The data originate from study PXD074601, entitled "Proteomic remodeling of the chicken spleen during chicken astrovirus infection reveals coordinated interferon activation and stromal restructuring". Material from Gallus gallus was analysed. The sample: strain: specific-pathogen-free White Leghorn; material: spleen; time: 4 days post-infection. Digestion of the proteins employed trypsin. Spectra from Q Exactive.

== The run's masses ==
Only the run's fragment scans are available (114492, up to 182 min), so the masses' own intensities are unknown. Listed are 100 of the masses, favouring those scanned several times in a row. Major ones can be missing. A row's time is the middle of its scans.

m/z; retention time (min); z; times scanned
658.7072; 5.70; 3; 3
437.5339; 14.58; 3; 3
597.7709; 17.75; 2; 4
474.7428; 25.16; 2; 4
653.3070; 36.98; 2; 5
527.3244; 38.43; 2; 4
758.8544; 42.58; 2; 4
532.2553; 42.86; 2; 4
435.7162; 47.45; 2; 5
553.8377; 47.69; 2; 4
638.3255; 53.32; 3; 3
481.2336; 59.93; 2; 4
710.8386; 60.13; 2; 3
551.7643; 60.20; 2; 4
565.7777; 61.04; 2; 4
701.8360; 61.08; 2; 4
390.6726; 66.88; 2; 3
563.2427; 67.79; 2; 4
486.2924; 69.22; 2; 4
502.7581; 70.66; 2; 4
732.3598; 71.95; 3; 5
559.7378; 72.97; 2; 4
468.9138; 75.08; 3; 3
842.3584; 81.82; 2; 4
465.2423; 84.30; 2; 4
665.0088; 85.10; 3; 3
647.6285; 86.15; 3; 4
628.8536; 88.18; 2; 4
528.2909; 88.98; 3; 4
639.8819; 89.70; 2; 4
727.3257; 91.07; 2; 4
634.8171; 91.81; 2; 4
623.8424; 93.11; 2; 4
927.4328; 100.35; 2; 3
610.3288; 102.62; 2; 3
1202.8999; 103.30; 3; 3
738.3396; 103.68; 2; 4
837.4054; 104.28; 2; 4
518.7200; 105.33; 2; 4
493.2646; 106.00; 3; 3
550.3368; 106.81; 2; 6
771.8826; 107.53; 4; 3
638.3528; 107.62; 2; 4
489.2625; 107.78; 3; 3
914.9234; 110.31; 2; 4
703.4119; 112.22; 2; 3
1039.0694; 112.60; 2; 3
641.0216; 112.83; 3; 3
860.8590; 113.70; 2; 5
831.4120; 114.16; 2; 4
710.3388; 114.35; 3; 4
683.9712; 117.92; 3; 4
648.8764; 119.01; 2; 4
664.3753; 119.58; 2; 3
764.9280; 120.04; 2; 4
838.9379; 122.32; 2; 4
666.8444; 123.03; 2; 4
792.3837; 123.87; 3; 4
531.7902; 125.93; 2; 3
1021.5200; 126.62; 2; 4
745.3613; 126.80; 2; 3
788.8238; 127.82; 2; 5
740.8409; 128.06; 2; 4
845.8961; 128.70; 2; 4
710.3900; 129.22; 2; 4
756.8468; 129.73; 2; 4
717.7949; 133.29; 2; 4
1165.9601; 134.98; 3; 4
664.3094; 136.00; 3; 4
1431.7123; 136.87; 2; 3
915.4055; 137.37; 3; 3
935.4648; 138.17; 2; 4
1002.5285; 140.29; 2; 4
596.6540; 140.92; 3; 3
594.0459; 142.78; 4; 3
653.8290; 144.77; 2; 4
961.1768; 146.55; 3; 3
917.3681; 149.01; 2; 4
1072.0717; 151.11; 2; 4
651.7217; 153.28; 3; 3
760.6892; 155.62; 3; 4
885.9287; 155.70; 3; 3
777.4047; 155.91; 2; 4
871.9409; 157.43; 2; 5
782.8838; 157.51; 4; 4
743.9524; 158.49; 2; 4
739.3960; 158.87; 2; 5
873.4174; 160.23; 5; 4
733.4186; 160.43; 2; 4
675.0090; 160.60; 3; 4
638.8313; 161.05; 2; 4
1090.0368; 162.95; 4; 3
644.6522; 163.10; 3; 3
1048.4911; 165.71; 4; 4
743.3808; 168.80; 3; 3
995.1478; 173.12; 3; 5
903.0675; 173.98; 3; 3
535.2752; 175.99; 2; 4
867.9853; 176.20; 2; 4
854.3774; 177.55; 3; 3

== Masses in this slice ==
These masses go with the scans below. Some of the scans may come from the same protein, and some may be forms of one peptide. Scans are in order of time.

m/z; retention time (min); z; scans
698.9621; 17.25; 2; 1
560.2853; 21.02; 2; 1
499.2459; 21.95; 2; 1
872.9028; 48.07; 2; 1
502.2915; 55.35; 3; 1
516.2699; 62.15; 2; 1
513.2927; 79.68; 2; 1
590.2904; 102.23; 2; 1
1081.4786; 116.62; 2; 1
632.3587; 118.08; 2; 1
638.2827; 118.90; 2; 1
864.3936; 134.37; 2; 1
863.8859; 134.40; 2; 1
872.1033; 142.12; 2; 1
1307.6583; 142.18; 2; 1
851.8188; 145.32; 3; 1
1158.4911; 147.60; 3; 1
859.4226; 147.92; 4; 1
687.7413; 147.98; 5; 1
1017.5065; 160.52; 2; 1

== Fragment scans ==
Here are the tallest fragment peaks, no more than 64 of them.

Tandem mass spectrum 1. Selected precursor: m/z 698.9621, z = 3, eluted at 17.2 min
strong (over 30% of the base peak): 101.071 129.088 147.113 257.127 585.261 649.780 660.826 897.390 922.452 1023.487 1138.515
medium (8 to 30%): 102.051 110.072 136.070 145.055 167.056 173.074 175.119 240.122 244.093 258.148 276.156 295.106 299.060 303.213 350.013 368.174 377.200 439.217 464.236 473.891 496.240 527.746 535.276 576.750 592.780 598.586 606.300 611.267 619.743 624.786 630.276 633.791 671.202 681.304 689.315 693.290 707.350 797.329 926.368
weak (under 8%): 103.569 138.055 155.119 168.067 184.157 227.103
Possible identities:
1. DGESEKEHEKEGEDGYEK 99%
Fragment assignments:
110.07	Imm-H
147.11	y1
258.15	y2-H2O
276.16	y2
439.22	y3
496.24	y4
527.75	y9²⁺
576.75	b10-NH3²⁺
585.26	b10²⁺
611.27	y5
649.78	b11²⁺
693.29	precursor-NH3³⁺
797.33	y7
897.39	y15²⁺
926.37	y8

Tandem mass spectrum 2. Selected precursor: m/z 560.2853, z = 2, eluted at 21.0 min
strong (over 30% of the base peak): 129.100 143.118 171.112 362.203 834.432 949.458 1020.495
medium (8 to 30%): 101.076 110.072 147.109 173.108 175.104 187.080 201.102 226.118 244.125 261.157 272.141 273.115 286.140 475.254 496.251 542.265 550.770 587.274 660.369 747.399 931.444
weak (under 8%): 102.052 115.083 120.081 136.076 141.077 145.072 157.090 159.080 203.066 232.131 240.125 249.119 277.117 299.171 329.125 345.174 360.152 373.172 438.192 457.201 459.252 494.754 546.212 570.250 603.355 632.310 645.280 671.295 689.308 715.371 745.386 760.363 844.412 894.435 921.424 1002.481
Possible identities:
1. VADSSGQITNK 99%
Fragment assignments:
143.12	a2
171.11	b2
203.07	internal DS
261.16	y2
286.14	b3
299.17	internal GQI
345.17	y3-NH3
360.15	internal SSGQ
362.20	y3
373.17	b4
645.28	b7
660.37	y6
747.40	y7
834.43	y8
931.44	y9-H2O
949.46	y9
1002.48	y10-H2O
1020.50	y10

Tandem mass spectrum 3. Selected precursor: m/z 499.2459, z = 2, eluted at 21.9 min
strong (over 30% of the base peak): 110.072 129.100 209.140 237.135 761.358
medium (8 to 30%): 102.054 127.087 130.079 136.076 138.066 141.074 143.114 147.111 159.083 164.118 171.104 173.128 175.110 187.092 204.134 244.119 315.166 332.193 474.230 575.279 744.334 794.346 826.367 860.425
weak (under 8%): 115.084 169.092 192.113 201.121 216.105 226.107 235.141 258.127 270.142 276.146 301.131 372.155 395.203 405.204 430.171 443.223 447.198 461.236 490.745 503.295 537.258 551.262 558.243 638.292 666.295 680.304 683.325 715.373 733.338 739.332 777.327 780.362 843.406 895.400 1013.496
Possible identities:
1. HVWNEQGK 99%
Fragment assignments:
102.05	Imm-E
110.07	Imm-H
147.11	y1
204.13	y2
209.14	a2
237.14	b2
301.13	internal WN
315.17	y3-NH3
332.19	y3
405.20	b3-H2O
430.17	internal WNE
443.22	y4-H2O
461.24	y4
537.26	b4
575.28	y5
666.30	b5
744.33	y6-NH3
761.36	y6
777.33	b6-NH3
843.41	y7-NH3
860.43	y7

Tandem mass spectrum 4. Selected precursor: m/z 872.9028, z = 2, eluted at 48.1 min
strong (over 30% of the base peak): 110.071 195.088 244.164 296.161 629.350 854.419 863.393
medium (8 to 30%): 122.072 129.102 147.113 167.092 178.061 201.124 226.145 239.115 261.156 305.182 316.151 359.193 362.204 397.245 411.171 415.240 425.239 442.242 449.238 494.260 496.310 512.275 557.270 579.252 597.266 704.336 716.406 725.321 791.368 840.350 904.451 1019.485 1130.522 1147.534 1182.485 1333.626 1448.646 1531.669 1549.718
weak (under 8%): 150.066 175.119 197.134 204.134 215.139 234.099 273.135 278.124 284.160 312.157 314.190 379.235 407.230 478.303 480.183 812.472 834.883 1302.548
Possible identities:
1. GHTDSVQDISFDHTGK at M+1 99%
Fragment assignments:
110.07	Imm-H
129.10	y1-H2O
147.11	y1
167.09	a2
195.09	b2
201.12	internal IS
204.13	y2
239.12	internal HT
278.12	b3-H2O
305.18	y3
316.15	internal DIS
442.24	y4
480.18	b5-H2O
557.27	y5
579.25	b6-H2O
597.27	b6
704.34	y6
725.32	b7
791.37	y7
834.88	y15-H2O²⁺
840.35	b8
863.39	precursor-H2O²⁺
904.45	y8
1019.49	y9
1130.52	y10-NH3
1147.53	y10
1302.55	b12
1333.63	y12
1549.72	y14

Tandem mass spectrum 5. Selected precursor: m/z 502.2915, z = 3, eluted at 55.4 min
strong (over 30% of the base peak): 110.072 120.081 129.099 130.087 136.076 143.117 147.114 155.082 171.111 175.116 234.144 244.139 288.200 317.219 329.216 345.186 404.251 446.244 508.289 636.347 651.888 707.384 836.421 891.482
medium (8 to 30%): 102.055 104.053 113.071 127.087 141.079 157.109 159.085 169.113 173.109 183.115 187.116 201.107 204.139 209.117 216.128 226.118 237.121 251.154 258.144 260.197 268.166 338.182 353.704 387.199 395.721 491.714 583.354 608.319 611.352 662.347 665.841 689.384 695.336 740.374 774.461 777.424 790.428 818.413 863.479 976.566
Possible identities:
1. TTHRPLANIPGISK 99%
Fragment assignments:
110.07	Imm-H
130.09	y1-NH3
147.11	y1
234.14	y2
251.15	y5²⁺
258.14	internal GIS
268.17	internal IPG
329.22	y3-H2O
345.19	b6-NH3²⁺
353.70	b6²⁺
404.25	y4
446.24	b8²⁺
583.35	y11²⁺
651.89	y12²⁺
689.38	b6-NH3
777.42	b7
863.48	a8
891.48	b8

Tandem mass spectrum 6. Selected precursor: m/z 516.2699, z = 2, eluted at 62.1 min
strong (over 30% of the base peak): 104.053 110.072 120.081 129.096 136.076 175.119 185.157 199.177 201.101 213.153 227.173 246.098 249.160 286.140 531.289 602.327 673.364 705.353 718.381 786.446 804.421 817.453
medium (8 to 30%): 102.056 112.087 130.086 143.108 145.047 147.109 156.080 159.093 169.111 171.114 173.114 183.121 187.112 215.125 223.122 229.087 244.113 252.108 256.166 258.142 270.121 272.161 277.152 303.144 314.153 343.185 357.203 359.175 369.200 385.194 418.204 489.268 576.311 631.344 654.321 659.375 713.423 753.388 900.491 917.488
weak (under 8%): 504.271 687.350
Possible identities:
1. MNLAAIQDR 99%
Fragment assignments:
104.05	Imm-M
112.09	Imm-R-NH3
175.12	y1
256.17	internal LAA
359.18	b3
418.20	y3
531.29	y4
602.33	y5
673.36	y6
786.45	y7
900.49	y8

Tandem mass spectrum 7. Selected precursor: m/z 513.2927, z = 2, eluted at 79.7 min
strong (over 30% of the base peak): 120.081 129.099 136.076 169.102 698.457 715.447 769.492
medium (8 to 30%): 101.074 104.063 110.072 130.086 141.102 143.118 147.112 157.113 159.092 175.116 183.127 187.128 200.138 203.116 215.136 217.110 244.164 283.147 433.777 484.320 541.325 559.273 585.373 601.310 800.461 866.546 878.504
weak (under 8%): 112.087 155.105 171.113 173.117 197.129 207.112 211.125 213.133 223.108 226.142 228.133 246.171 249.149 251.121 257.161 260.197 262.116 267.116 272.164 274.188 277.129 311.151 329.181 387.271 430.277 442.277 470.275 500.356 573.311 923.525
Possible identities:
1. FYSQLIVR 99%
Fragment assignments:
112.09	Imm-R-NH3
120.08	Imm-F
136.08	Imm-Y
175.12	y1
257.16	y2-NH3
274.19	y2
283.15	a2
329.18	internal SQL
387.27	y3
500.36	y4
715.45	y6
878.50	y7

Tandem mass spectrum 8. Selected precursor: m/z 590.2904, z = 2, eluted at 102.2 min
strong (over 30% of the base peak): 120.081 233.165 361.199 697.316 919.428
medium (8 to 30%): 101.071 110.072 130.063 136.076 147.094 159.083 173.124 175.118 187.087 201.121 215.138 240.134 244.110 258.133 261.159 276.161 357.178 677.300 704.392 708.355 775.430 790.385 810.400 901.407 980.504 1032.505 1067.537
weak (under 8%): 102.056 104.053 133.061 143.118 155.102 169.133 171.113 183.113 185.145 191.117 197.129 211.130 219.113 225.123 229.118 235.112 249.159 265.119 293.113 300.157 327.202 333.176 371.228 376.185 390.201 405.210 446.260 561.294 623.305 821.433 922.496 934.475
Possible identities:
1. FLEINSDWR 80%
Fragment assignments:
102.06	Imm-E
120.08	Imm-F
175.12	y1
233.17	a2
261.16	b2
357.18	internal EIN
361.20	y2
390.20	b3
677.30	y5
790.39	y6
901.41	y7-H2O
919.43	y7
1032.51	y8
Looks chimeric with: ISGLIYEETR [z=2] - b2 201.12, b4 371.23, y3 405.21, y5 697.32, y6 810.40, y8 980.50, y9 1067.54

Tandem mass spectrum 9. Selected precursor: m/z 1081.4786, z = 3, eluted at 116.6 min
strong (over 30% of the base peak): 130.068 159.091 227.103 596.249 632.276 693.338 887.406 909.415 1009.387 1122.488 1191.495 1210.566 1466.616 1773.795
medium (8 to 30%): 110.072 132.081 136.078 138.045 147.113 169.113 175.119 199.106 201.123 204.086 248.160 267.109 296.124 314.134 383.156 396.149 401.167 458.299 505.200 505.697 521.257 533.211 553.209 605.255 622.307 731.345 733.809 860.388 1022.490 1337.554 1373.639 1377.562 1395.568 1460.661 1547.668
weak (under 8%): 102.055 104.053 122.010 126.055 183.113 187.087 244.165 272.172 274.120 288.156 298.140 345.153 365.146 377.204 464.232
Possible identities:
1. EHEHVVEC[Methylthio]ISWAPESSYSTISEATGSETK at M+3 98%
Fragment assignments:
102.06	a1
110.07	Imm-H
136.08	Imm-Y
147.11	y1
159.09	Imm-W
183.11	internal IS-H2O
199.11	internal PE-CO
201.12	internal IS
227.10	internal PE
248.16	y2
267.11	b2
274.12	internal SW
296.12	internal PES-H2O
298.14	internal APE
314.13	internal PES
345.15	internal SWA
377.20	y3
396.15	b3
401.17	internal PESS
464.23	y4
505.20	b8²⁺
521.26	y5
533.21	b4
596.25	b10-H2O²⁺
605.26	b10²⁺
622.31	y6
632.28	b5
693.34	y7
731.35	b6
733.81	b12²⁺
860.39	b7
887.41	y17²⁺
909.42	y9
1009.39	b8
1022.49	y10
1122.49	b9
1191.50	b10-H2O
1210.57	y12
1373.64	y13
1377.56	b11-H2O
1395.57	b11
1460.66	y14
1466.62	b12
1773.80	y17

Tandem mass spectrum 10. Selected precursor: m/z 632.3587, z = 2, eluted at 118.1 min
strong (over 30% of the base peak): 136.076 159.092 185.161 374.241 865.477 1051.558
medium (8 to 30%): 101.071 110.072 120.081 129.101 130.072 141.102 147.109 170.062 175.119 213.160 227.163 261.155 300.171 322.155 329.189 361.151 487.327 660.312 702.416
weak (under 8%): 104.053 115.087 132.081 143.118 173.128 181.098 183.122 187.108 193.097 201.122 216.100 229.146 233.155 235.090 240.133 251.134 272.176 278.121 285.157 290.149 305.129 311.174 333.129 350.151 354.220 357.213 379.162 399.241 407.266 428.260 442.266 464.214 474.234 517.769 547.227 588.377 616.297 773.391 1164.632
Possible identities:
1. VLWYNTILNK 99%
Fragment assignments:
129.10	y1-H2O
136.08	Imm-Y
159.09	Imm-W
213.16	b2
216.10	internal NT
261.16	y2
272.18	internal LW-CO
300.17	internal LW
322.16	internal WY-CO
350.15	internal WY
357.21	y3-NH3
361.15	internal YNT-H2O
374.24	y3
379.16	internal YNT
399.24	b3
442.27	internal NTIL
487.33	y4
517.77	y8-NH3²⁺
588.38	y5
702.42	y6
865.48	y7
1051.56	y8
1164.63	y9

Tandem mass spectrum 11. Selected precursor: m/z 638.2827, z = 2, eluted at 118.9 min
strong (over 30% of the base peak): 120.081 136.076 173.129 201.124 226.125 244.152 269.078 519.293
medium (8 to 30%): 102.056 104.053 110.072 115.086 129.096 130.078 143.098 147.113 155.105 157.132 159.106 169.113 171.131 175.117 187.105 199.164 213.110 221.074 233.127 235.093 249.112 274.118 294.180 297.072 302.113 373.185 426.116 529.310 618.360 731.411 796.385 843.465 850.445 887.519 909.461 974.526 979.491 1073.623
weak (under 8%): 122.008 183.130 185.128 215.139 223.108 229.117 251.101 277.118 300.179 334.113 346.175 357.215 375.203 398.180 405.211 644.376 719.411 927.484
Possible identities:
1. C[Methylthio]FEMTVPQFK 99%
Fragment assignments:
102.06	Imm-E
104.05	Imm-M
120.08	Imm-F
122.01	a1
147.11	y1
269.08	a2
294.18	y2
297.07	b2
373.19	internal PQF
405.21	y3-NH3
426.12	b3
519.29	y4
618.36	y5
719.41	y6
850.45	y7
979.49	y8

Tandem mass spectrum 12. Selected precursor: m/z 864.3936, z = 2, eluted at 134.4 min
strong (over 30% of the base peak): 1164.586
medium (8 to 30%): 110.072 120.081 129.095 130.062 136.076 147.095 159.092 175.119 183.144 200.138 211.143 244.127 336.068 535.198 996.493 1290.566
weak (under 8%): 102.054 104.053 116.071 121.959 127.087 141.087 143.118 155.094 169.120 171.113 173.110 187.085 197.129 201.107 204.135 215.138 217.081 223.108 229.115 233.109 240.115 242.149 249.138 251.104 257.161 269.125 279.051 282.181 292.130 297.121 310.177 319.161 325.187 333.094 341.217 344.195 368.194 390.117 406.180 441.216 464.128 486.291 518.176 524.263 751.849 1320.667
Possible identities:
1. C[Methylthio]EGAGVPAPVFEWYR at M+1 99%
Fragment assignments:
102.05	Imm-E
120.08	Imm-F
136.08	Imm-Y
159.09	Imm-W
175.12	y1
279.05	b2
325.19	internal AGVP
336.07	b3
344.20	internal PVF
464.13	b5
524.26	y3
996.49	y7
1164.59	y9
1320.67	y11

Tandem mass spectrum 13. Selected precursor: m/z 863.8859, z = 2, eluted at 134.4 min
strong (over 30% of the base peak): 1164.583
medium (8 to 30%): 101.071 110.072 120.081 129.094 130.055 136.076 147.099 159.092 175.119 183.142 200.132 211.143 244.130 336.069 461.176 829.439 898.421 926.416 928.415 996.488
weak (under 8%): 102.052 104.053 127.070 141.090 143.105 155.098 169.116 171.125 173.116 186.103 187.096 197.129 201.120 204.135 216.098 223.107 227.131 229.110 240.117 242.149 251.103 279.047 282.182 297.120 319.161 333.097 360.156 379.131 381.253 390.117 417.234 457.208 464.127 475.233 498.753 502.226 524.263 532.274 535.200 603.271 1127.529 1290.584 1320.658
Possible identities:
1. C[Methylthio]EGAGVPAPVFEWYR 99%
Fragment assignments:
120.08	Imm-F
136.08	Imm-Y
159.09	Imm-W
175.12	y1
279.05	b2
336.07	b3
464.13	b5
498.75	y7²⁺
524.26	y3
996.49	y7
1164.58	y9

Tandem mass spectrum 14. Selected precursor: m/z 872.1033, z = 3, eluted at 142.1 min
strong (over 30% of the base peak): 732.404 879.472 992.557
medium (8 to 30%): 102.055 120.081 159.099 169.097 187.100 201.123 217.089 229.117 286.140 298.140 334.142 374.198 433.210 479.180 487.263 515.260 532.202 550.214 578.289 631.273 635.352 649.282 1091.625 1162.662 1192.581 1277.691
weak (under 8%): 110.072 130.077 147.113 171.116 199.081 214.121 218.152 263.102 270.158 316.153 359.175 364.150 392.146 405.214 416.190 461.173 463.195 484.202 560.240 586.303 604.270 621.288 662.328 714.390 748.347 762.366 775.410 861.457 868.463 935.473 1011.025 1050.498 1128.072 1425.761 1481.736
Possible identities:
1. VEESFNLQAIHDVVYHQLDLDK at M+2 55%
Fragment assignments:
102.06	Imm-E
110.07	Imm-H
120.08	Imm-F
147.11	y1
201.12	a2
229.12	b2
586.30	y5-NH3
868.46	y7
1011.03	y17²⁺
1128.07	y19²⁺
1192.58	y20²⁺
1481.74	y12

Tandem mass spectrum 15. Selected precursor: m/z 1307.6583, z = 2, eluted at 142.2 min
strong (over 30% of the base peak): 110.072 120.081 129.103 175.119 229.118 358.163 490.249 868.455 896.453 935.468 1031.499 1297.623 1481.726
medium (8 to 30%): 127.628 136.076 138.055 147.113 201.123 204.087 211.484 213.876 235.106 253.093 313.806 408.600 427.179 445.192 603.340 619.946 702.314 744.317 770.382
Possible identities:
1. VEESFNLQAIHDVVYHQLDLDK at M+2 90%
Fragment assignments:
110.07	Imm-H
120.08	Imm-F
129.10	y1-H2O
136.08	Imm-Y
147.11	y1
201.12	a2
229.12	b2
235.11	internal SF
253.09	internal HD
358.16	b3
427.18	b4-H2O
445.19	b4
490.25	y4
603.34	y5
868.46	y7
1031.50	y8
1297.62	precursor-H2O²⁺
1481.73	y12

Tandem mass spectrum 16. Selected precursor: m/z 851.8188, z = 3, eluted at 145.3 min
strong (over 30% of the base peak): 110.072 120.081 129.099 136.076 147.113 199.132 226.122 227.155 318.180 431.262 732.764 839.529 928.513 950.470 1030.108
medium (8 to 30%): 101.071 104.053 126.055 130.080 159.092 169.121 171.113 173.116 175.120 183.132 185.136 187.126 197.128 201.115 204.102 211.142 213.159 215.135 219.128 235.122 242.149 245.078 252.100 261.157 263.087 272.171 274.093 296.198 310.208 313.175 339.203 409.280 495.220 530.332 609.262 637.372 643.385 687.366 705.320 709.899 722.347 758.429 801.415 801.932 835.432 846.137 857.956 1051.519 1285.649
Possible identities:
1. N[Deamidated]ELHNLLDKPQLQGIPVLVLGNK 98%
Fragment assignments:
101.07	Imm-Q
110.07	Imm-H
147.11	y1
245.08	b2
261.16	y2
318.18	y3
339.20	internal PQL
409.28	internal PVLV
431.26	y4
495.22	b4
530.33	y5
609.26	b5
637.37	internal PQLQGI
705.32	b6-NH3
722.35	b6
732.76	y20³⁺
801.42	b14²⁺
835.43	b7
839.53	y8
846.14	precursor-NH3³⁺
857.96	b15²⁺
950.47	b8
1030.11	y19²⁺
1285.65	b11-H2O

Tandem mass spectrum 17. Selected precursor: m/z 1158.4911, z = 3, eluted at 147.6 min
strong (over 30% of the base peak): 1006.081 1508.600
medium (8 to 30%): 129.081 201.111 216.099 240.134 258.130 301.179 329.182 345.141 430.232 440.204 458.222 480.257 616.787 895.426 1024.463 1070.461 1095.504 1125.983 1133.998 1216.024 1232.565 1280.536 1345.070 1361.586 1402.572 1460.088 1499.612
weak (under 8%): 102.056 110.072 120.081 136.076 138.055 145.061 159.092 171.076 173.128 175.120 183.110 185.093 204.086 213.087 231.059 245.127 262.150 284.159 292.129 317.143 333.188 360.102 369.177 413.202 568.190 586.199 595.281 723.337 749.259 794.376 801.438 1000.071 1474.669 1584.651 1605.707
Possible identities:
1. LSGAEPDDEEYQEFEEMLEHAETAQDFASR 99%
Fragment assignments:
102.06	Imm-E
110.07	Imm-H
120.08	Imm-F
136.08	Imm-Y
145.06	internal SG
173.13	a2
175.12	y1
183.11	b2-H2O
185.09	internal PD-CO
213.09	internal PD
216.10	internal SGA
231.06	internal DD
240.13	b3-H2O
245.13	y2-NH3
262.15	y2
292.13	internal YQ
329.18	b4
333.19	y3
345.14	internal SGAE
360.10	internal DDE
458.22	b5
480.26	y4
586.20	internal PDDEE
595.28	y5
616.79	y11²⁺
723.34	y6
749.26	internal PDDEEY
794.38	y7
895.43	y8
1024.46	y9
1070.46	y18²⁺
1095.50	y10
1125.98	y19-NH3²⁺
1216.02	y20²⁺
1232.57	y11
1280.54	y21²⁺
1345.07	y22²⁺
1361.59	y12
1402.57	y23²⁺
1460.09	y24²⁺
1474.67	y13
1499.61	y25-H2O²⁺
1508.60	y25²⁺
1605.71	y14

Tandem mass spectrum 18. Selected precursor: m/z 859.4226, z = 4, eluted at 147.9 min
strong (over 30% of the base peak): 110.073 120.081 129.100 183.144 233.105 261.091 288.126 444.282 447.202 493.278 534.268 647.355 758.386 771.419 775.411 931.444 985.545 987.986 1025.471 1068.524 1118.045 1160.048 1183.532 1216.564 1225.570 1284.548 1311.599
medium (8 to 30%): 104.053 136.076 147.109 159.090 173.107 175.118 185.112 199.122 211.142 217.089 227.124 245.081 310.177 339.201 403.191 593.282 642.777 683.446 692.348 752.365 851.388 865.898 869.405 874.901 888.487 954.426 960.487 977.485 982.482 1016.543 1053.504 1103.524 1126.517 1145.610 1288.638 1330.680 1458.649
Possible identities:
1. EDVKPGDQLMFSYTHILMETNPLQISHYK 99%
Fragment assignments:
104.05	Imm-M
110.07	Imm-H
120.08	Imm-F
136.08	Imm-Y
211.14	internal PL
245.08	b2
310.18	y2
339.20	internal PLQ
493.28	y8²⁺
534.27	y4
647.36	y5
758.39	y6-NH3
775.41	y6
851.39	b8-H2O
865.90	b15-H2O²⁺
869.41	b8
874.90	b15²⁺
888.49	y7
931.44	b16²⁺
982.48	b9
985.55	y8
987.99	b17²⁺
1053.50	b18²⁺
1118.05	b19²⁺
1160.05	b20-NH3²⁺
1216.56	b21-H2O²⁺
1225.57	b21²⁺
Looks chimeric with: EMFGAGTAC[Methylthio]IVC[Methylthio]PISK [z=2] - b2 261.09, y4 444.28, y5 593.28, y6 692.35, y8 954.43, y9 1025.47, y10 1126.52, y11 1183.53, y13 1311.60

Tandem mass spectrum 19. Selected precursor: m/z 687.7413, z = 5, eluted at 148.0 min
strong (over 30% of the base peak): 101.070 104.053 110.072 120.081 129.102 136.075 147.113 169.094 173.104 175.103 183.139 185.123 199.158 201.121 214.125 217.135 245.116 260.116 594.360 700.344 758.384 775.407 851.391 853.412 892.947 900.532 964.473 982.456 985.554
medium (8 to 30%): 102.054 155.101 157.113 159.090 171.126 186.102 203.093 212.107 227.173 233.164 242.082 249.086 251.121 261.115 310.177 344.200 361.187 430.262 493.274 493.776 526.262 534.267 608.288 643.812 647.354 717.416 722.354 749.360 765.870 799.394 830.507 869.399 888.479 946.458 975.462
Same neutral mass as scan 18, at another charge and at about the same time. The peaks in common include scan 18's b8, y2, y4, y5, y6, y7, y8 and y8²⁺.
Possible identities:
1. EDVKPGDQLMFSYTHILMETNPLQISHYK 90%
Fragment assignments:
101.07	Imm-Q
102.05	a1
104.05	Imm-M
110.07	Imm-H
120.08	Imm-F
129.10	y1-H2O
136.08	Imm-Y
147.11	y1
310.18	y2
493.27	y8²⁺
534.27	y4
647.35	y5
722.35	y12-NH3²⁺
758.38	y6-NH3
775.41	y6
851.39	b8-H2O
869.40	b8
888.48	y7
964.47	b9-H2O
985.55	y8

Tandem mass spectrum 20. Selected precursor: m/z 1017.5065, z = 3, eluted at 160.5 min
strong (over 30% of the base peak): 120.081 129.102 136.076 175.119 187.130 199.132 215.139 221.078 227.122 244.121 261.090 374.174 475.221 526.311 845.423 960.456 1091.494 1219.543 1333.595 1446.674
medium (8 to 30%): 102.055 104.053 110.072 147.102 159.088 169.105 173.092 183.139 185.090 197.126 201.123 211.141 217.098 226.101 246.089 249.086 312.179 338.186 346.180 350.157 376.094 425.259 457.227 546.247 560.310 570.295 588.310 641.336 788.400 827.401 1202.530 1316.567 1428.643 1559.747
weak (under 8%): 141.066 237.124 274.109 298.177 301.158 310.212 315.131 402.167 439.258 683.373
Possible identities: no reliable match

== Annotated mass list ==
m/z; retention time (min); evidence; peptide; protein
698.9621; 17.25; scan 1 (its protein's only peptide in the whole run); DGESEKEHEKEGEDGYEK; Sip1 (rests on one peptide)
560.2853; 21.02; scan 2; VADSSGQITNK; COMMD6
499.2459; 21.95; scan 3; HVWNEQGK; COMMD6
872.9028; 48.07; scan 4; GHTDSVQDISFDHTGK at M+1; PAFAH1B1
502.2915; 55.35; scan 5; TTHRPLANIPGISK; ALG12
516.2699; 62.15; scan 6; MNLAAIQDR; a variant or close relative of ARL8A
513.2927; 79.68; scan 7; FYSQLIVR; ALG12
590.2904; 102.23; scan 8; FLEINSDWR (uncertain); ALG12, if the peptide is right
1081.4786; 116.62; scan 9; EHEHVVEC[Methylthio]ISWAPESSYSTISEATGSETK at M+3; PAFAH1B1
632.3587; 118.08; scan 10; VLWYNTILNK; ALG12
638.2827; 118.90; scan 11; C[Methylthio]FEMTVPQFK; COMMD6
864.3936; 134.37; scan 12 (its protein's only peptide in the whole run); C[Methylthio]EGAGVPAPVFEWYR at M+1; NEGR1 (rests on one peptide)
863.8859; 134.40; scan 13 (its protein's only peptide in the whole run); C[Methylthio]EGAGVPAPVFEWYR; NEGR1 (rests on one peptide)
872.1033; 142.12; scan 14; VEESFNLQAIHDVVYHQLDLDK at M+2 (uncertain); ALG12, if the peptide is right
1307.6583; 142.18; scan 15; VEESFNLQAIHDVVYHQLDLDK at M+2; ALG12
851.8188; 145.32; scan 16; N[Deamidated]ELHNLLDKPQLQGIPVLVLGNK; ARL8A
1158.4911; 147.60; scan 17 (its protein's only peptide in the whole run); LSGAEPDDEEYQEFEEMLEHAETAQDFASR; VMP1 (rests on one peptide)
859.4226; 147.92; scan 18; EDVKPGDQLMFSYTHILMETNPLQISHYK; ALG12
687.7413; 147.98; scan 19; EDVKPGDQLMFSYTHILMETNPLQISHYK; ALG12
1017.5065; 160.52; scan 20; unlabelled; -

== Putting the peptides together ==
- Scans 2, 3 and 11: 3 peptides of COMM domain-containing protein 6 (COMMD6, A0A8V0X6G5). These scans cover residues 117-124 and 171-191 of its 203 residues.
- Scans 4 and 9: 2 peptides of Lissencephaly-1 homolog (PAFAH1B1, Q9PTR5). These scans cover residues 148-163 and 274-302 of its 410 residues.
- Scans 5, 7, 10, 15, 18 and 19: 5 peptides of Mannosyltransferase (ALG12, F1P077). These scans cover residues 34-55, 94-101, 243-252 and 419-461 of its 490 residues. Scans 8 and 14 may belong here too.
- Scans 6 and 16: 2 peptides of ADP-ribosylation factor-like protein 8A (ARL8A, Q5ZKQ8) or of its close relatives.